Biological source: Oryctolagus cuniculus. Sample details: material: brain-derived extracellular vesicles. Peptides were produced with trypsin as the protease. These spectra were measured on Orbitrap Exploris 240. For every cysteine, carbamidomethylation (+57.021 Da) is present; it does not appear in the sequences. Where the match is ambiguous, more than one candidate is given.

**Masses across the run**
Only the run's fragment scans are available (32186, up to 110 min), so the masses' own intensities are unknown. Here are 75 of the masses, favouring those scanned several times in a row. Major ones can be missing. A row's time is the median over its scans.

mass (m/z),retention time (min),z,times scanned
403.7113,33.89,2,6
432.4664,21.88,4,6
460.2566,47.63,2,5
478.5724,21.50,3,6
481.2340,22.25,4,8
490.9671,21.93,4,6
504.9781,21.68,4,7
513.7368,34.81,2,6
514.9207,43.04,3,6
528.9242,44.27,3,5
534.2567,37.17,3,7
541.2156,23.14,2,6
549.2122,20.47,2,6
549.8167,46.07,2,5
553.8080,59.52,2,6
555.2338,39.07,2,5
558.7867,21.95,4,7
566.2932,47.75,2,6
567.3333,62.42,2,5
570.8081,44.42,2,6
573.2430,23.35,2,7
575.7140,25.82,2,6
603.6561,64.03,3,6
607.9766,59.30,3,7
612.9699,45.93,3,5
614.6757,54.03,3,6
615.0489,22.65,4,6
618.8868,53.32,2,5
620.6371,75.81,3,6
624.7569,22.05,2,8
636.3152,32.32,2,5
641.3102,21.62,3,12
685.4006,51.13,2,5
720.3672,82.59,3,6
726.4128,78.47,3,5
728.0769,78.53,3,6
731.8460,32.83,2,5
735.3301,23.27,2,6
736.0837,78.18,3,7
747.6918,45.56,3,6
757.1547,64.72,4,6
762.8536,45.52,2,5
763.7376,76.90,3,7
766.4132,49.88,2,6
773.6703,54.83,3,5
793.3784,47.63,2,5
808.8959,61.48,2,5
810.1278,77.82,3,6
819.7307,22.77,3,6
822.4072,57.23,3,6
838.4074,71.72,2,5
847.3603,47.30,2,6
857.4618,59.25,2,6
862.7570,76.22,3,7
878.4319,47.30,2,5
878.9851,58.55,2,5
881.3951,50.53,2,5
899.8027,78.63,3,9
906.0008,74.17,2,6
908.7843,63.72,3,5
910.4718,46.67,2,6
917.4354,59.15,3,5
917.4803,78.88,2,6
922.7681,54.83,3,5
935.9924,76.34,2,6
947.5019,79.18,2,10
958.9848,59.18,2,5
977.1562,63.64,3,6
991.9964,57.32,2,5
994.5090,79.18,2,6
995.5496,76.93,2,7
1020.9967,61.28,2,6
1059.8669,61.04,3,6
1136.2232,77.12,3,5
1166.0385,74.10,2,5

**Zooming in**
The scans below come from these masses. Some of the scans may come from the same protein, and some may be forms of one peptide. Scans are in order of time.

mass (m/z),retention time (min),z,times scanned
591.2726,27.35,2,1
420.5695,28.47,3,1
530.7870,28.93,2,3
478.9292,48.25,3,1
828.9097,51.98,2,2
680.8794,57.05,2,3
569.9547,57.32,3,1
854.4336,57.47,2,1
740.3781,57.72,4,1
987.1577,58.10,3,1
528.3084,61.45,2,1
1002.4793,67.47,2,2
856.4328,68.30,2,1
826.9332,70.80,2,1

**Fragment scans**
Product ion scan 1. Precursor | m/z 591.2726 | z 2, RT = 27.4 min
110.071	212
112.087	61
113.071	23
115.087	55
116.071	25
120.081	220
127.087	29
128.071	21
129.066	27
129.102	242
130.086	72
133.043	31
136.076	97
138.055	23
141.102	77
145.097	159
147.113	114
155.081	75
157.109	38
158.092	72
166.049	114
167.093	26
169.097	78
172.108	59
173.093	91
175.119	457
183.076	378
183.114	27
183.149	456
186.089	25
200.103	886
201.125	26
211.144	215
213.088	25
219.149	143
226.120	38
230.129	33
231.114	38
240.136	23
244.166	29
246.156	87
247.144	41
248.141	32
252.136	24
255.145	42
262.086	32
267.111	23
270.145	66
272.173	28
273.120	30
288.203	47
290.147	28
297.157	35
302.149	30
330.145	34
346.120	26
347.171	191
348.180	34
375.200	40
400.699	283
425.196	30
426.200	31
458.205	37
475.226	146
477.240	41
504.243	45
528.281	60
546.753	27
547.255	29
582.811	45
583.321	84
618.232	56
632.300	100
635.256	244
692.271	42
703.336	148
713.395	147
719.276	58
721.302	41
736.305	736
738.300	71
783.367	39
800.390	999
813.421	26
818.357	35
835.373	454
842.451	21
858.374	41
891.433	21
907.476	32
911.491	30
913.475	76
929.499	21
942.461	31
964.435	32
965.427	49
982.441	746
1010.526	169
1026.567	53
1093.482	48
Ion assignments: 112.087 (immonium R-NH3), 120.081 (immonium F), 133.043 (immonium C(cam)), 157.109 (y1-H2O), 158.092 (y1-NH3), 172.108 (a2), 175.119 (y1), 183.076 (b2-NH3), 183.114 (int VT-H2O), 186.089 (int GQ), 200.103 (b2), 201.125 (int VT), 219.149 (int FV-CO), 247.144 (int FV), 262.086 (int TC), 273.120 (y2-NH3), 290.147 (y2), 330.145 (b3-NH3), 346.120 (int CGQ), 347.171 (b3), 458.205 (y4-NH3), 475.226 (y4), 546.753 (y9-H2O^2), 547.255 (y9-H2O^2+i), 618.232 (y5-NH3), 635.256 (y5), 719.276 (y6-NH3), 736.305 (y6), 835.373 (y7), 964.435 (y8-H2O), 982.441 (y8), 1093.482 (y9-NH3)
Best hit: AQFVTCGQDR
Match confidence: firm, 99%
Another precursor seems to contribute: TAPLPAQEEAR/2 at m/z 591.81, with 173.093 (b2), 246.156 (y2), 270.145 (b3), 375.200 (y3), 504.243 (y4), 632.300 (y5), 703.336 (y6), 800.390 (y7), 913.475 (y8), 1010.526 (y9)

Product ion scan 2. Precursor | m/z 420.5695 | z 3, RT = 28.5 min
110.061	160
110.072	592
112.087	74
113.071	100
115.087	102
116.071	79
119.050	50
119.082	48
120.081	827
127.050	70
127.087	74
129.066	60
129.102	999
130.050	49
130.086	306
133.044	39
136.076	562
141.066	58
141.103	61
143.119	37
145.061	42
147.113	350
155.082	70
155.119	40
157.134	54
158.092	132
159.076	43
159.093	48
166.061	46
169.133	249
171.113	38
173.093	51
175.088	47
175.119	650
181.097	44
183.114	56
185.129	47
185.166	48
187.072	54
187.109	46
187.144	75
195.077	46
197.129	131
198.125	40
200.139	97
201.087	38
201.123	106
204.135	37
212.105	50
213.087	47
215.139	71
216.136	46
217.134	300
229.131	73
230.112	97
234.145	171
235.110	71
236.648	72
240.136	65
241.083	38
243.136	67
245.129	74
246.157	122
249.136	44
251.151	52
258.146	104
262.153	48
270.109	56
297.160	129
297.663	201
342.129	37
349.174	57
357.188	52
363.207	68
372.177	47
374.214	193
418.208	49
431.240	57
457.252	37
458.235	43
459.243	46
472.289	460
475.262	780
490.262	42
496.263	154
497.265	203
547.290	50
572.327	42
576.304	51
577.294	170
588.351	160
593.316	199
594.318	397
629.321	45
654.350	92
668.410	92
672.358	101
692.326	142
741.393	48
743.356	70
Ion assignments: 112.087 (immonium R-NH3), 158.092 (y1-NH3), 175.119 (y1), 183.114 (b2-NH3), 200.139 (b2), 229.131 (y2-NH3), 246.157 (y2), 357.188 (y3-NH3), 374.214 (y3), 457.252 (y4-H2O), 458.235 (y4-NH3), 475.262 (y4), 588.351 (y5), 654.350 (b6-H2O), 672.358 (b6)
Best hit: AKIEETITQAR
Match confidence: firm, 99%

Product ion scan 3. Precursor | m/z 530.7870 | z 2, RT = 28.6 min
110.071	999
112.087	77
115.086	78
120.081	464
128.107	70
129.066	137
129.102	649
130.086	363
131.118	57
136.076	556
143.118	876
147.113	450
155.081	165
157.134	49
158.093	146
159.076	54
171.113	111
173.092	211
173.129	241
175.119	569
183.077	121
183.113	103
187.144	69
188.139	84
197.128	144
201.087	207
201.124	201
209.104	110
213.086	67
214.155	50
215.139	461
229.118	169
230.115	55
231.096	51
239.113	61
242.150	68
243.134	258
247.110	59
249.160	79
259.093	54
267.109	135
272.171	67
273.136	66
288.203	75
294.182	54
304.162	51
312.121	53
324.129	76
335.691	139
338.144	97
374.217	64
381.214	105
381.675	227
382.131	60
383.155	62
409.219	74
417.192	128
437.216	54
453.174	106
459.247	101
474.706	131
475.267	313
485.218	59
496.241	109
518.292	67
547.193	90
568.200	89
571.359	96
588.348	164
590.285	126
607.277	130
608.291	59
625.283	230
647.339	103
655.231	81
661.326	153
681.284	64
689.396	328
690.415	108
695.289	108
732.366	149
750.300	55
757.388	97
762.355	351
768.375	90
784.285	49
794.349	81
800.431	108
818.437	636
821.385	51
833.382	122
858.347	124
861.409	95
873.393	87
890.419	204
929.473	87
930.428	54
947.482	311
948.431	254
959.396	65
Compared with scan 2, this peptide measures about 199.13 Da lighter. Recurring here: scan 2's y1, y3, y4 and y5.
Ion assignments: 112.087 (immonium R-NH3), 158.093 (y1-NH3), 175.119 (y1), 215.139 (a2), 243.134 (b2), 374.217 (y3), 475.267 (y4), 588.348 (y5), 689.396 (y6), 800.431 (y7-H2O), 818.437 (y7), 929.473 (y8-H2O), 947.482 (y8)
Best hit: IEETITQAR
Match confidence: firm, 99%
Another precursor seems to contribute: EAEAAMFHR/2 at m/z 531.25, with 201.087 (b2), 459.247 (y3), 590.285 (y4), 661.326 (y5), 732.366 (y6), 861.409 (y7)

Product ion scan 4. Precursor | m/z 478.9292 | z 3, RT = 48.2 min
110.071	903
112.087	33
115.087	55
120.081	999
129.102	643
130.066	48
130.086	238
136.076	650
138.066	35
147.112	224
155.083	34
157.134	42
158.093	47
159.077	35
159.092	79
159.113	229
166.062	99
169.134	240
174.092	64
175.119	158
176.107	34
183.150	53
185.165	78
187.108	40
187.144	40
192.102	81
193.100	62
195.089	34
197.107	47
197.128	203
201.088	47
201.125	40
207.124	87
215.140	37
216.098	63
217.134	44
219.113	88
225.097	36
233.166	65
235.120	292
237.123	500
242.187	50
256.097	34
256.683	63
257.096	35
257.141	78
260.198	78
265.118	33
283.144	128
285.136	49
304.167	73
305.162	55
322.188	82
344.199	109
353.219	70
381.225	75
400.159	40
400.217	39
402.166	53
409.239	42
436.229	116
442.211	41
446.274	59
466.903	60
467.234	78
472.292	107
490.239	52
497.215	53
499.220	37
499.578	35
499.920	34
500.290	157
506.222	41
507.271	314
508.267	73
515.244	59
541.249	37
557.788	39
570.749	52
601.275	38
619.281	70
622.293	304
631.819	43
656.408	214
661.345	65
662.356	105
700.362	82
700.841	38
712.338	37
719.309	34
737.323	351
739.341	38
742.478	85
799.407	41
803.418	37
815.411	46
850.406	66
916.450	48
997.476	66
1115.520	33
Ion assignments: 112.087 (immonium R-NH3), 120.081 (immonium F), 158.093 (y1-NH3), 175.119 (y1), 242.187 (b2), 305.162 (y2-NH3), 322.188 (y2), 344.199 (int PVF), 436.229 (y3), 472.292 (int KPVF), 490.239 (y4-NH3), 507.271 (y4), 622.293 (y5), 661.345 (y11^2), 719.309 (y6-H2O), 737.323 (y6), 850.406 (y7), 997.476 (y8)
Best hit: IKPVFIDDANFR
Match confidence: firm, 99%

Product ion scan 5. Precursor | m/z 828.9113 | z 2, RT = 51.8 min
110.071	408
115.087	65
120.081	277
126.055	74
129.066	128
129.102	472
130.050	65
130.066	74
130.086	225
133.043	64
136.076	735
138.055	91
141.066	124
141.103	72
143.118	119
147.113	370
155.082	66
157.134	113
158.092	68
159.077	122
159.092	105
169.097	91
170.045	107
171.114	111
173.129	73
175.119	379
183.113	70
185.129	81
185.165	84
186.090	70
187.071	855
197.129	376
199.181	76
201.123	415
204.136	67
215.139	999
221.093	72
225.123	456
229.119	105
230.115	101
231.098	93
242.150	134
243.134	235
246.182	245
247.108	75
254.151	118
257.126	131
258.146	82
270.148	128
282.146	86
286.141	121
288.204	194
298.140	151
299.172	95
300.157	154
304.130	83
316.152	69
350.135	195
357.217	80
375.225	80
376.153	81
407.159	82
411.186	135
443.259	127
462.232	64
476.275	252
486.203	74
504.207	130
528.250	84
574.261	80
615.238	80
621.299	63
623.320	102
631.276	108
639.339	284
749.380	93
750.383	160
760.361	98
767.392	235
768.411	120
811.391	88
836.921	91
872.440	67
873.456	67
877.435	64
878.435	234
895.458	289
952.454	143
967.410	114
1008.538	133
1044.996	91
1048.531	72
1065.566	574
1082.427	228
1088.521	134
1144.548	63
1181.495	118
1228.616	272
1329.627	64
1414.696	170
Ion assignments: 129.102 (y1-H2O), 130.086 (y1-NH3), 136.076 (immonium Y), 143.118 (int LG-CO), 147.113 (y1), 159.077 (int GE-CO), 171.114 (int LG), 187.071 (int GE), 201.123 (int EV-CO), 215.139 (a2), 221.093 (int YG), 225.123 (b2-H2O), 229.119 (int EV), 231.098 (int TE), 242.150 (int LQ), 243.134 (b2), 246.182 (y2), 257.126 (int QQ), 282.146 (b3-H2O), 299.172 (int GLQ), 300.157 (b3), 350.135 (int GEY), 357.217 (y3-H2O), 375.225 (y3), 407.159 (int GEYG), 411.186 (b4-H2O), 476.275 (y4), 574.261 (b5-H2O), 631.276 (b6-H2O), 639.339 (y5), 749.380 (y6-H2O), 767.392 (y6), 877.435 (y7-H2O), 878.435 (y7-NH3), 895.458 (y7), 1008.538 (y8), 1048.531 (y9-NH3), 1065.566 (y9), 1228.616 (y10), 1414.696 (y12)
Best hit: ELGEYGLQQYTEVK
Match confidence: firm, 99%

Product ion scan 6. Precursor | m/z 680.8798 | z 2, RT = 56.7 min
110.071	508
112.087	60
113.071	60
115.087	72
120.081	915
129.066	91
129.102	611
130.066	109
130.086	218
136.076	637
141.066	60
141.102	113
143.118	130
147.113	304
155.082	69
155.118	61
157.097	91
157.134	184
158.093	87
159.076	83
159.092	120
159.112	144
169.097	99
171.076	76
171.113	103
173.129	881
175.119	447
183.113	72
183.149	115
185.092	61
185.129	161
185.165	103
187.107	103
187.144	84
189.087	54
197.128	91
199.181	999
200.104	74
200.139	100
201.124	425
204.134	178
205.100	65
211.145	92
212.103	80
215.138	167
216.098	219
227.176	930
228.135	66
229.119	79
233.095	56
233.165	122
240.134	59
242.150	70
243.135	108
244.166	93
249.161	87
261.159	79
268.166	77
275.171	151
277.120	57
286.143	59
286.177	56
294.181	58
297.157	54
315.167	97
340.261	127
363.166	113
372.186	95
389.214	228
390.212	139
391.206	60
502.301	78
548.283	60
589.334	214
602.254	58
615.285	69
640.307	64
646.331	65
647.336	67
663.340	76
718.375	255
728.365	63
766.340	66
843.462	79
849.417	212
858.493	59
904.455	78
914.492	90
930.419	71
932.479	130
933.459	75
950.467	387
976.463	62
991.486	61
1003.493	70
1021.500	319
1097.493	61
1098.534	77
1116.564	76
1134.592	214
Ion assignments: 129.102 (y1-H2O), 130.086 (y1-NH3), 147.113 (y1), 187.107 (y2-NH3), 199.181 (a2), 204.134 (y2), 227.176 (b2), 268.166 (int LAT-H2O), 275.171 (y3), 286.177 (int LAT), 297.157 (int SLN-H2O), 315.167 (int SLN), 340.261 (b3), 372.186 (y4-NH3), 389.214 (y4), 502.301 (y5), 589.334 (y6), 718.375 (y7), 849.417 (y8), 950.467 (y9), 1003.493 (y10-H2O), 1021.500 (y10), 1116.564 (y11-H2O), 1134.592 (y11)
Best hit: LLLATMESLNAGK
Match confidence: firm, 99%

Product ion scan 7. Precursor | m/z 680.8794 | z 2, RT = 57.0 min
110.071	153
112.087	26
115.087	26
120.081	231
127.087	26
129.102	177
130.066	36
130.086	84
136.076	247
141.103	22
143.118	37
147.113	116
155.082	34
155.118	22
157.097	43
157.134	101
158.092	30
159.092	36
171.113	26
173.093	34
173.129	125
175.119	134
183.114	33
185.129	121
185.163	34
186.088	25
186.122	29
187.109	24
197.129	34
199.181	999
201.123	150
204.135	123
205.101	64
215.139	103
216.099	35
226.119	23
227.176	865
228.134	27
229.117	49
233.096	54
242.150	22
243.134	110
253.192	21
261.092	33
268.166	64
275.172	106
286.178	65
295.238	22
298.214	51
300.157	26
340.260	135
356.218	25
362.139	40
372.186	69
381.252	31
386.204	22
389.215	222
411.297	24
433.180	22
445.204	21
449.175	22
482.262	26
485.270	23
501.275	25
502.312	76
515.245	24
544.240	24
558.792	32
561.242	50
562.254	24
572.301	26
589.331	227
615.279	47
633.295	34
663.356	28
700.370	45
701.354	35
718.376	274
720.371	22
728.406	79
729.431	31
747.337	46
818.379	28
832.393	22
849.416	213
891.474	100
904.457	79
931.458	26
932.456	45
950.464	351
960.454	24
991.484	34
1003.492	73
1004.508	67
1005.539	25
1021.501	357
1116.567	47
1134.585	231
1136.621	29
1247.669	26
The same precursor as scan 6 and at about the same time. Recurring here: scan 6's y3, y4, y6, y7, y8, y9, y10 and y11.
Ion assignments: 129.102 (y1-H2O), 130.086 (y1-NH3), 147.113 (y1), 155.082 (int AT-H2O), 157.134 (int LA-CO), 158.092 (int NA-CO), 173.093 (int AT), 173.129 (int SL-CO), 183.114 (int SL-H2O), 185.129 (int LA), 186.088 (int NA), 186.122 (y2-H2O), 187.109 (y2-NH3), 199.181 (a2), 201.123 (int SL), 204.135 (y2), 205.101 (int TM-CO), 227.176 (b2), 228.134 (int LN), 233.096 (int TM), 261.092 (int ME), 268.166 (int LAT-H2O), 275.172 (y3), 286.178 (int LAT), 298.214 (int LLA), 340.260 (b3), 362.139 (int TME), 372.186 (y4-NH3), 386.204 (int SLNA), 389.215 (y4), 411.297 (b4), 485.270 (y5-NH3), 558.792 (y11-H2O^2), 572.301 (y6-NH3), 589.331 (y6), 700.370 (y7-H2O), 701.354 (y7-NH3), 718.376 (y7), 832.393 (y8-NH3), 849.416 (y8), 932.456 (y9-H2O), 950.464 (y9), 1003.492 (y10-H2O), 1021.501 (y10), 1116.567 (y11-H2O), 1134.585 (y11), 1247.669 (y12)
Best hit: LLLATMESLNAGK
Match confidence: firm, 99%

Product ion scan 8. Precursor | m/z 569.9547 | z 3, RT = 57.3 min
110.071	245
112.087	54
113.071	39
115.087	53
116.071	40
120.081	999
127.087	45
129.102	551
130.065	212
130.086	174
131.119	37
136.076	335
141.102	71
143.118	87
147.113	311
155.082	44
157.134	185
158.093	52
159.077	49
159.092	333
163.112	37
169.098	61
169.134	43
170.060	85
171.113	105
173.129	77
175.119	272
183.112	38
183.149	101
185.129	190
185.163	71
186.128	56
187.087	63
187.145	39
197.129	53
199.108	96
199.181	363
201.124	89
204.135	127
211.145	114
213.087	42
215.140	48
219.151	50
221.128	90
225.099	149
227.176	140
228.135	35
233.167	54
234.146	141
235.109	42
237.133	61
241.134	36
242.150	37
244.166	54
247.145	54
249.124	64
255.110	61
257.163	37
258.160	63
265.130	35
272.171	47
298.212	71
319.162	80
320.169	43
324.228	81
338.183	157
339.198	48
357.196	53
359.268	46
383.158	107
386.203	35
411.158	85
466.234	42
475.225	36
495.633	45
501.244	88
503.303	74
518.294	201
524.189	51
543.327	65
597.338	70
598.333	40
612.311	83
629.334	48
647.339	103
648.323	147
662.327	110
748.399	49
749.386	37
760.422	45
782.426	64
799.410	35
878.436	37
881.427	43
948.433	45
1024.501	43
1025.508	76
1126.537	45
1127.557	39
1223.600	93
Ion assignments: 110.071 (immonium H), 120.081 (immonium F), 129.102 (y1-H2O), 130.086 (y1-NH3), 136.076 (immonium Y), 147.113 (y1), 159.092 (immonium W), 225.099 (b2), 228.135 (int GGL), 234.146 (y2), 320.169 (b3-H2O), 338.183 (b3), 501.244 (b4), 518.294 (y6), 629.334 (y7-H2O), 647.339 (y7), 648.323 (b5), 760.422 (y8), 948.433 (b7)
Best hit: SHIYFWNLEGGGLSK
Match confidence: firm, 99%

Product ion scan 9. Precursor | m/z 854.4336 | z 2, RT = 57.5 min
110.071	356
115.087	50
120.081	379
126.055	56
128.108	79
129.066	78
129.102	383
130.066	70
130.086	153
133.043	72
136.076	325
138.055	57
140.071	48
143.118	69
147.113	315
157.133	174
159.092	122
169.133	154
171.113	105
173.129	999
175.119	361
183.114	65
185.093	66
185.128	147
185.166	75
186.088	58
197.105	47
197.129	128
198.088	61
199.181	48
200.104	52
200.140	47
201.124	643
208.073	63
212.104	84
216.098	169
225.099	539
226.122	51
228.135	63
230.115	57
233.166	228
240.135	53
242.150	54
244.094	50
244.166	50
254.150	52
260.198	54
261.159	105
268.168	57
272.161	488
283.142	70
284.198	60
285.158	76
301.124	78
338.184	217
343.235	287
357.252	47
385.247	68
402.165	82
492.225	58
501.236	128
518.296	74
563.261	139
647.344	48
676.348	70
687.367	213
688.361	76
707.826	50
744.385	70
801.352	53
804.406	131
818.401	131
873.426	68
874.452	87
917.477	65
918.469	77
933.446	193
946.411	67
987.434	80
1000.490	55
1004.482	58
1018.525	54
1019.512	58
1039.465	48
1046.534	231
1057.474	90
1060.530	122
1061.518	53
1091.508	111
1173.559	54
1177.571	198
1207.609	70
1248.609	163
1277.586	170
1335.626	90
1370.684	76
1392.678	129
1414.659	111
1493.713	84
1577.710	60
The same neutral mass as scan 8, in a different charge state and at about the same time. The peaks in common include that scan's b2, b3, b4, y1, y6 and y7.
Ion assignments: 110.071 (immonium H), 120.081 (immonium F), 129.102 (y1-H2O), 130.086 (y1-NH3), 136.076 (immonium Y), 147.113 (y1), 159.092 (immonium W), 197.105 (a2), 225.099 (b2), 228.135 (int GGL), 244.094 (int EGG), 285.158 (int GGGL), 338.184 (b3), 501.236 (b4), 518.296 (y6), 647.344 (y7), 874.452 (y9), 1060.530 (y10), 1061.518 (b8), 1173.559 (b9-NH3), 1207.609 (y11), 1370.684 (y12)
Best hit: SHIYFWNLEGGGLSK
Match confidence: good, 90%
Another precursor seems to contribute: TNTGSAMLEQIAMADR/2 at m/z 854.90, with 175.119 (y1), 216.098 (b2), 492.225 (y4), 563.261 (y5), 676.348 (y6), 804.406 (y7), 933.446 (y8), 1046.534 (y9), 1177.571 (y10), 1248.609 (y11), 1493.713 (y14)

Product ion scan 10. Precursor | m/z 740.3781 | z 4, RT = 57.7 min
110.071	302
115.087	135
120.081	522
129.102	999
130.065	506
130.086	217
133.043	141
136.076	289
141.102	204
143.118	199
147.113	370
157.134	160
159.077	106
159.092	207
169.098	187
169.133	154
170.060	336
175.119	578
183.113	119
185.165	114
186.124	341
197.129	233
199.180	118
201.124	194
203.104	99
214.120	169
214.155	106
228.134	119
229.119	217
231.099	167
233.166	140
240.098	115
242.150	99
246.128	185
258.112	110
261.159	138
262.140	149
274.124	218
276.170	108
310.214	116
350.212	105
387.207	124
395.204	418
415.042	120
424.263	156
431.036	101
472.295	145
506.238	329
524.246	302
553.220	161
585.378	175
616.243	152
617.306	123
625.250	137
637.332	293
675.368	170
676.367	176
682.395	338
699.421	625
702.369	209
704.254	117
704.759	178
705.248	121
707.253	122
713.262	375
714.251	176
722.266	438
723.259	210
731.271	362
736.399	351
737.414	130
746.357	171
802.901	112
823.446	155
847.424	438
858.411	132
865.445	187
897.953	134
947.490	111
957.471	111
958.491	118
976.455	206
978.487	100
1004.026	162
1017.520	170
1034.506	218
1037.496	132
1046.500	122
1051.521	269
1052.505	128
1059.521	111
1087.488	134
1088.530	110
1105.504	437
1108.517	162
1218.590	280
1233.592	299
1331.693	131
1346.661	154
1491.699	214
Ion assignments: 120.081 (immonium F), 129.102 (y1-H2O), 130.086 (y1-NH3), 133.043 (immonium C(cam)), 147.113 (y1), 228.134 (b4-NH3^2), 262.140 (y2), 276.170 (b2), 310.214 (int PVL), 350.212 (b6^2), 387.207 (int ICL), 472.295 (b4), 585.378 (b5), 675.368 (y6), 682.395 (b6-NH3), 699.421 (b6), 746.357 (y13^2), 802.901 (y14^2), 847.424 (y8), 858.411 (y15-NH3^2), 976.455 (y9), 1037.496 (y18-H2O^2), 1046.500 (y18^2), 1087.488 (y10-H2O), 1105.504 (y10), 1218.590 (y11), 1331.693 (y12), 1491.699 (y13)
Best hit: KFPVLNPATEEQICLIEEGDKADVDK
Match confidence: firm, 99%

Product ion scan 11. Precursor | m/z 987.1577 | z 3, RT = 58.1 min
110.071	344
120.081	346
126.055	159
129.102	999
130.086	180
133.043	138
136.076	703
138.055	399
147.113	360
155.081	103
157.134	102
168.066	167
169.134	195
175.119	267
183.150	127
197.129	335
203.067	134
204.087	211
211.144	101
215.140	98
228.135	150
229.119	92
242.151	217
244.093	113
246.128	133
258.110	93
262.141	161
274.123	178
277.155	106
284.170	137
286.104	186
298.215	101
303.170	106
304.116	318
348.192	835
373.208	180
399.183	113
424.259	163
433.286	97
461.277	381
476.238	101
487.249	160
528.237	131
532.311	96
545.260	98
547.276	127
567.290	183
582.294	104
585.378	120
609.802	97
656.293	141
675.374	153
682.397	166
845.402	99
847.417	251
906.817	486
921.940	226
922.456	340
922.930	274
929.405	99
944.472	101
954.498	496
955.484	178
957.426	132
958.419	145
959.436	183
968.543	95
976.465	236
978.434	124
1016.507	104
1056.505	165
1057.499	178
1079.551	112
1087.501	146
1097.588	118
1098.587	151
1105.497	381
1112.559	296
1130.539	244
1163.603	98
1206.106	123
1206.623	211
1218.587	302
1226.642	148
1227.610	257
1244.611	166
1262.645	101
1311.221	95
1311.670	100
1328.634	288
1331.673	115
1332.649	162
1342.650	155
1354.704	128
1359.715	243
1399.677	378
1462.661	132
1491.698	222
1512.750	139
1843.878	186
Ion assignments: 120.081 (immonium F), 129.102 (y1-H2O), 130.086 (y1-NH3), 133.043 (immonium C(cam)), 147.113 (y1), 228.135 (b4-NH3^2), 262.141 (y2), 424.259 (int PVLN), 476.238 (y4), 547.276 (y5), 585.378 (b5), 609.802 (y11^2), 656.293 (int PATEEQ), 675.374 (y6), 682.397 (b6-NH3), 847.417 (y8), 922.456 (y16-H2O^2), 922.930 (y16-NH3^2), 959.436 (y9-NH3), 968.543 (b9), 976.465 (y9), 1087.501 (y10-H2O), 1097.588 (b10), 1098.587 (b10+i), 1105.497 (y10), 1130.539 (y20^2), 1206.623 (b21^2), 1218.587 (y11), 1226.642 (b11), 1331.673 (y12), 1354.704 (b12), 1491.698 (y13), 1843.878 (y16-H2O)
Best hit: KFPVLNPATEEQICLIEEGDKADVDK at M+1
Match confidence: fair, 80%
Other candidates: KFPVLN(+0.98)PATEEQICLIEEGDKADVDK (speculative, 15%)

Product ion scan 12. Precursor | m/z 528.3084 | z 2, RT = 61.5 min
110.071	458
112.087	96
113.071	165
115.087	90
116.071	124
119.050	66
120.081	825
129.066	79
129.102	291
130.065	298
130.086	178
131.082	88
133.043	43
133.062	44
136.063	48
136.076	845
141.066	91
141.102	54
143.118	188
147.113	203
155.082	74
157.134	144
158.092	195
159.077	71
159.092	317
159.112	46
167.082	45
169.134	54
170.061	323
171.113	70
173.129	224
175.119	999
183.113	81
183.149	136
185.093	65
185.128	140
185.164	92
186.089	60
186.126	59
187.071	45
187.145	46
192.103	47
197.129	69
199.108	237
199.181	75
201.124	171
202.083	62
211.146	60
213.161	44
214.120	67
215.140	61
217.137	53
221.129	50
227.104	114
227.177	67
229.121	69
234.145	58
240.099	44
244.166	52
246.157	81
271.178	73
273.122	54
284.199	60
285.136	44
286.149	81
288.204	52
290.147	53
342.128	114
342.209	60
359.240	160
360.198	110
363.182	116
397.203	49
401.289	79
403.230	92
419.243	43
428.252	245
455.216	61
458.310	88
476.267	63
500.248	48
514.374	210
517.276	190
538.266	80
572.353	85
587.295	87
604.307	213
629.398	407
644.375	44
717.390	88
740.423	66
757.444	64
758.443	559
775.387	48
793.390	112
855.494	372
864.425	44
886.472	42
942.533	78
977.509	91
Ion assignments: 112.087 (immonium R-NH3), 158.092 (y1-NH3), 173.129 (a2), 175.119 (y1), 183.113 (b2-H2O), 201.124 (b2), 271.178 (y2-NH3), 288.204 (y2), 342.128 (int PED), 401.289 (y3), 419.243 (y7-H2O^2), 428.252 (y7^2), 455.216 (int PEDL), 514.374 (y4), 629.398 (y5), 740.423 (y6-H2O), 758.443 (y6), 855.494 (y7), 942.533 (y8)
Best hit: LSPEDLLLR
Match confidence: firm, 99%

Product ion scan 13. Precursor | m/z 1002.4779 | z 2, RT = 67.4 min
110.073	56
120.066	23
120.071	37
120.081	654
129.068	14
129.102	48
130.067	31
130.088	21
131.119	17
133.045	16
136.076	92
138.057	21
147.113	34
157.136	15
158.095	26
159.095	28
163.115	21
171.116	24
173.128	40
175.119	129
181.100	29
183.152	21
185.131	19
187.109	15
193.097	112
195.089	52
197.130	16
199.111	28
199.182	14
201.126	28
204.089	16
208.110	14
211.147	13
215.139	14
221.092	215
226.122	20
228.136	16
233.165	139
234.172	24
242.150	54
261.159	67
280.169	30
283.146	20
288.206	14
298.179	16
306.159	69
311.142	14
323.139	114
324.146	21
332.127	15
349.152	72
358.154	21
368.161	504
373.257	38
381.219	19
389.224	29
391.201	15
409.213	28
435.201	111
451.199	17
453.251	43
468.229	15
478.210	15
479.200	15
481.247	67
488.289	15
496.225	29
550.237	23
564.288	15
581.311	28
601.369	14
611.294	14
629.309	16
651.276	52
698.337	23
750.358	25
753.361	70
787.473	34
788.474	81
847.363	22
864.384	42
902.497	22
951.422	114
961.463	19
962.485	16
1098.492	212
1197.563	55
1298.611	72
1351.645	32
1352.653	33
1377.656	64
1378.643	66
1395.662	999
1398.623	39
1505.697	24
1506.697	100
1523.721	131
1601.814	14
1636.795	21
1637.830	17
Ion assignments: 120.081 (immonium F), 136.076 (immonium Y), 158.095 (y1-NH3), 173.128 (int TV-CO), 175.119 (y1), 193.097 (a2), 201.126 (int TV), 221.092 (b2), 233.165 (int FI-CO), 242.150 (int IQ), 261.159 (int FI), 283.146 (int YF-CO), 298.179 (int PTV), 306.159 (y2), 311.142 (int YF), 349.152 (int FSN), 368.161 (b3), 435.201 (y3), 453.251 (a4), 481.247 (b4), 550.237 (y4), 651.276 (y5), 698.337 (y12^2), 750.358 (y6), 753.361 (y13-H2O^2), 847.363 (y7-NH3), 864.384 (y7), 951.422 (y8), 1098.492 (y9), 1197.563 (y10), 1298.611 (y11), 1377.656 (y12-H2O), 1378.643 (y12-NH3), 1395.662 (y12), 1505.697 (y13-H2O), 1506.697 (y13-NH3), 1523.721 (y13), 1636.795 (y14)
Best hit: GYFIQPTVFSNVTDEMR
Match confidence: firm, 99%

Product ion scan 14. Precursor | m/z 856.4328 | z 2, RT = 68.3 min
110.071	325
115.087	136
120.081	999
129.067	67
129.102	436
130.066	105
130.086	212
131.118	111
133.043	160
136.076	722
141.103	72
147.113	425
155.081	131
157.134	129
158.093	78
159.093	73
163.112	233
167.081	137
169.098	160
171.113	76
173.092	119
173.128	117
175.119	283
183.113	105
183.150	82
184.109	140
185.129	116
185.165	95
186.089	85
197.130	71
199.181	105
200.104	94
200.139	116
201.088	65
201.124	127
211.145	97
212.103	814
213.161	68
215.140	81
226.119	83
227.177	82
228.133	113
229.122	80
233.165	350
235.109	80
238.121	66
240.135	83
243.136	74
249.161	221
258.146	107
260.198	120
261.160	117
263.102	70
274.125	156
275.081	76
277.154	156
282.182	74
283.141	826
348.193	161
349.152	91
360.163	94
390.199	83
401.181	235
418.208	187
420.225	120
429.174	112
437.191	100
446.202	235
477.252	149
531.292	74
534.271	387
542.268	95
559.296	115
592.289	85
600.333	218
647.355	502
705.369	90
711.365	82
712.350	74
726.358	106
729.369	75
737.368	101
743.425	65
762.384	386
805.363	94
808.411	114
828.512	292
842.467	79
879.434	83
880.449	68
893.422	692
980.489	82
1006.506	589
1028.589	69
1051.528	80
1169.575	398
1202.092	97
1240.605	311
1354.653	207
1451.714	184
Ion assignments: 120.081 (immonium F), 129.102 (y1-H2O), 130.086 (y1-NH3), 133.043 (immonium C(cam)), 136.076 (immonium Y), 147.113 (y1), 228.133 (int LGG), 233.165 (a2), 260.198 (y2), 261.160 (b2), 275.081 (int GGC), 283.141 (int PNA), 348.193 (int AYL), 349.152 (int NAY), 420.225 (y3), 446.202 (int PNAY), 477.252 (y4), 534.271 (y5), 647.355 (y6), 726.358 (y13^2), 762.384 (y7), 893.422 (y8), 1006.506 (y9), 1169.575 (y10), 1240.605 (y11), 1354.653 (y12), 1451.714 (y13)
Best hit: LFPNAYLMDLGGCIK
Match confidence: firm, 99%

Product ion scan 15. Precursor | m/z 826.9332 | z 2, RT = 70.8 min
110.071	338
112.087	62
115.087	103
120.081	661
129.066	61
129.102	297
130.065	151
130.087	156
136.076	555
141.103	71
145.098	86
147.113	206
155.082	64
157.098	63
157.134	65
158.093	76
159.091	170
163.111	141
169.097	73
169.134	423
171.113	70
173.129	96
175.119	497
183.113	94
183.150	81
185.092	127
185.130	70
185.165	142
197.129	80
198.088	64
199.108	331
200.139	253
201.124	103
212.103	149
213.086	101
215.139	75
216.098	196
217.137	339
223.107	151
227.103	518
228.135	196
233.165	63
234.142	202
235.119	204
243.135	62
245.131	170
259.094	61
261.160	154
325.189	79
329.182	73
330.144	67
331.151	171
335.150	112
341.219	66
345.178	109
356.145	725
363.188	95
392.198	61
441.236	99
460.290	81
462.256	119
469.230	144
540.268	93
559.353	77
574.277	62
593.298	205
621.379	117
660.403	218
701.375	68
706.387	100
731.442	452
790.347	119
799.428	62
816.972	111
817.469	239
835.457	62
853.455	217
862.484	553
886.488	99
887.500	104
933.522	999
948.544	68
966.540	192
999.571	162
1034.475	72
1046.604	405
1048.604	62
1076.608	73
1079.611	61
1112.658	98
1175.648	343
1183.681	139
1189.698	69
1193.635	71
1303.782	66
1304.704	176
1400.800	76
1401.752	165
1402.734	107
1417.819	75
Ion assignments: 120.081 (immonium F), 129.102 (y1-H2O), 130.087 (y1-NH3), 147.113 (y1), 217.137 (a2), 234.142 (y2), 245.131 (b2), 329.182 (int TNL), 330.144 (int NTN), 341.219 (int NLI), 345.178 (y3-H2O), 363.188 (y3), 392.198 (int FIM), 462.256 (y4), 593.298 (y5), 706.387 (y6), 853.455 (y7), 966.540 (y8), 1079.611 (y9), 1175.648 (y10-H2O), 1401.752 (b12-H2O), 1402.734 (b12-NH3)
Best hit: LMNTNLIFIMVESK
Match confidence: good, 90%
Another precursor seems to contribute: YSPEEIAMATVTALR/2 at m/z 826.42, with 175.119 (y1), 460.290 (y4), 559.353 (y5), 660.403 (y6), 731.442 (y7), 862.484 (y8), 933.522 (y9), 1046.604 (y10)

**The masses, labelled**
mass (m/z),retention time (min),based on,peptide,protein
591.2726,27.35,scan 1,AQFVTCGQDR,EML2
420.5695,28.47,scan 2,AKIEETITQAR,CACNA2D1
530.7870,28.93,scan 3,IEETITQAR,CACNA2D1
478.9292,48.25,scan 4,IKPVFIDDANFR,CACNA2D1
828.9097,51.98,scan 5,ELGEYGLQQYTEVK,ALDH1A1
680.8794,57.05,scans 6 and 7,LLLATMESLNAGK,ALDH1A1
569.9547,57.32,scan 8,SHIYFWNLEGGGLSK,EML2
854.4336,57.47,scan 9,SHIYFWNLEGGGLSK,EML2
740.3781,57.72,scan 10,KFPVLNPATEEQICLIEEGDKADVDK,ALDH1A1
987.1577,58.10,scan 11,KFPVLNPATEEQICLIEEGDKADVDK at M+1 (uncertain),ALDH1A1
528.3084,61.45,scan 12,LSPEDLLLR,a variant or close relative of PLS3
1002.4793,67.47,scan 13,GYFIQPTVFSNVTDEMR,ALDH1A1
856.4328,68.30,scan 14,LFPNAYLMDLGGCIK,ALDH1A1
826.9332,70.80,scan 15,LMNTNLIFIMVESK,CACNA2D1

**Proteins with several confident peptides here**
- Scans 1, 8 and 9: 2 peptides of EMAP like 2 (EML2, G1U7C1). These scans cover residues 79-93 and 240-249 of its 499 residues.
- Scans 2, 3, 4 and 15: 4 peptides of Voltage-dependent calcium channel subunit alpha-2/delta-1 (CACNA2D1, P13806). These scans cover residues 147-158, 636-646 and 1011-1024 of its 1106 residues.
- Scans 5, 6, 7, 10, 11, 13 and 14: 5 peptides of Aldehyde dehydrogenase 1A1 (ALDH1A1, Q8MI17). These scans cover residues 32-57, 96-123, 374-390 and 472-485 of its 496 residues.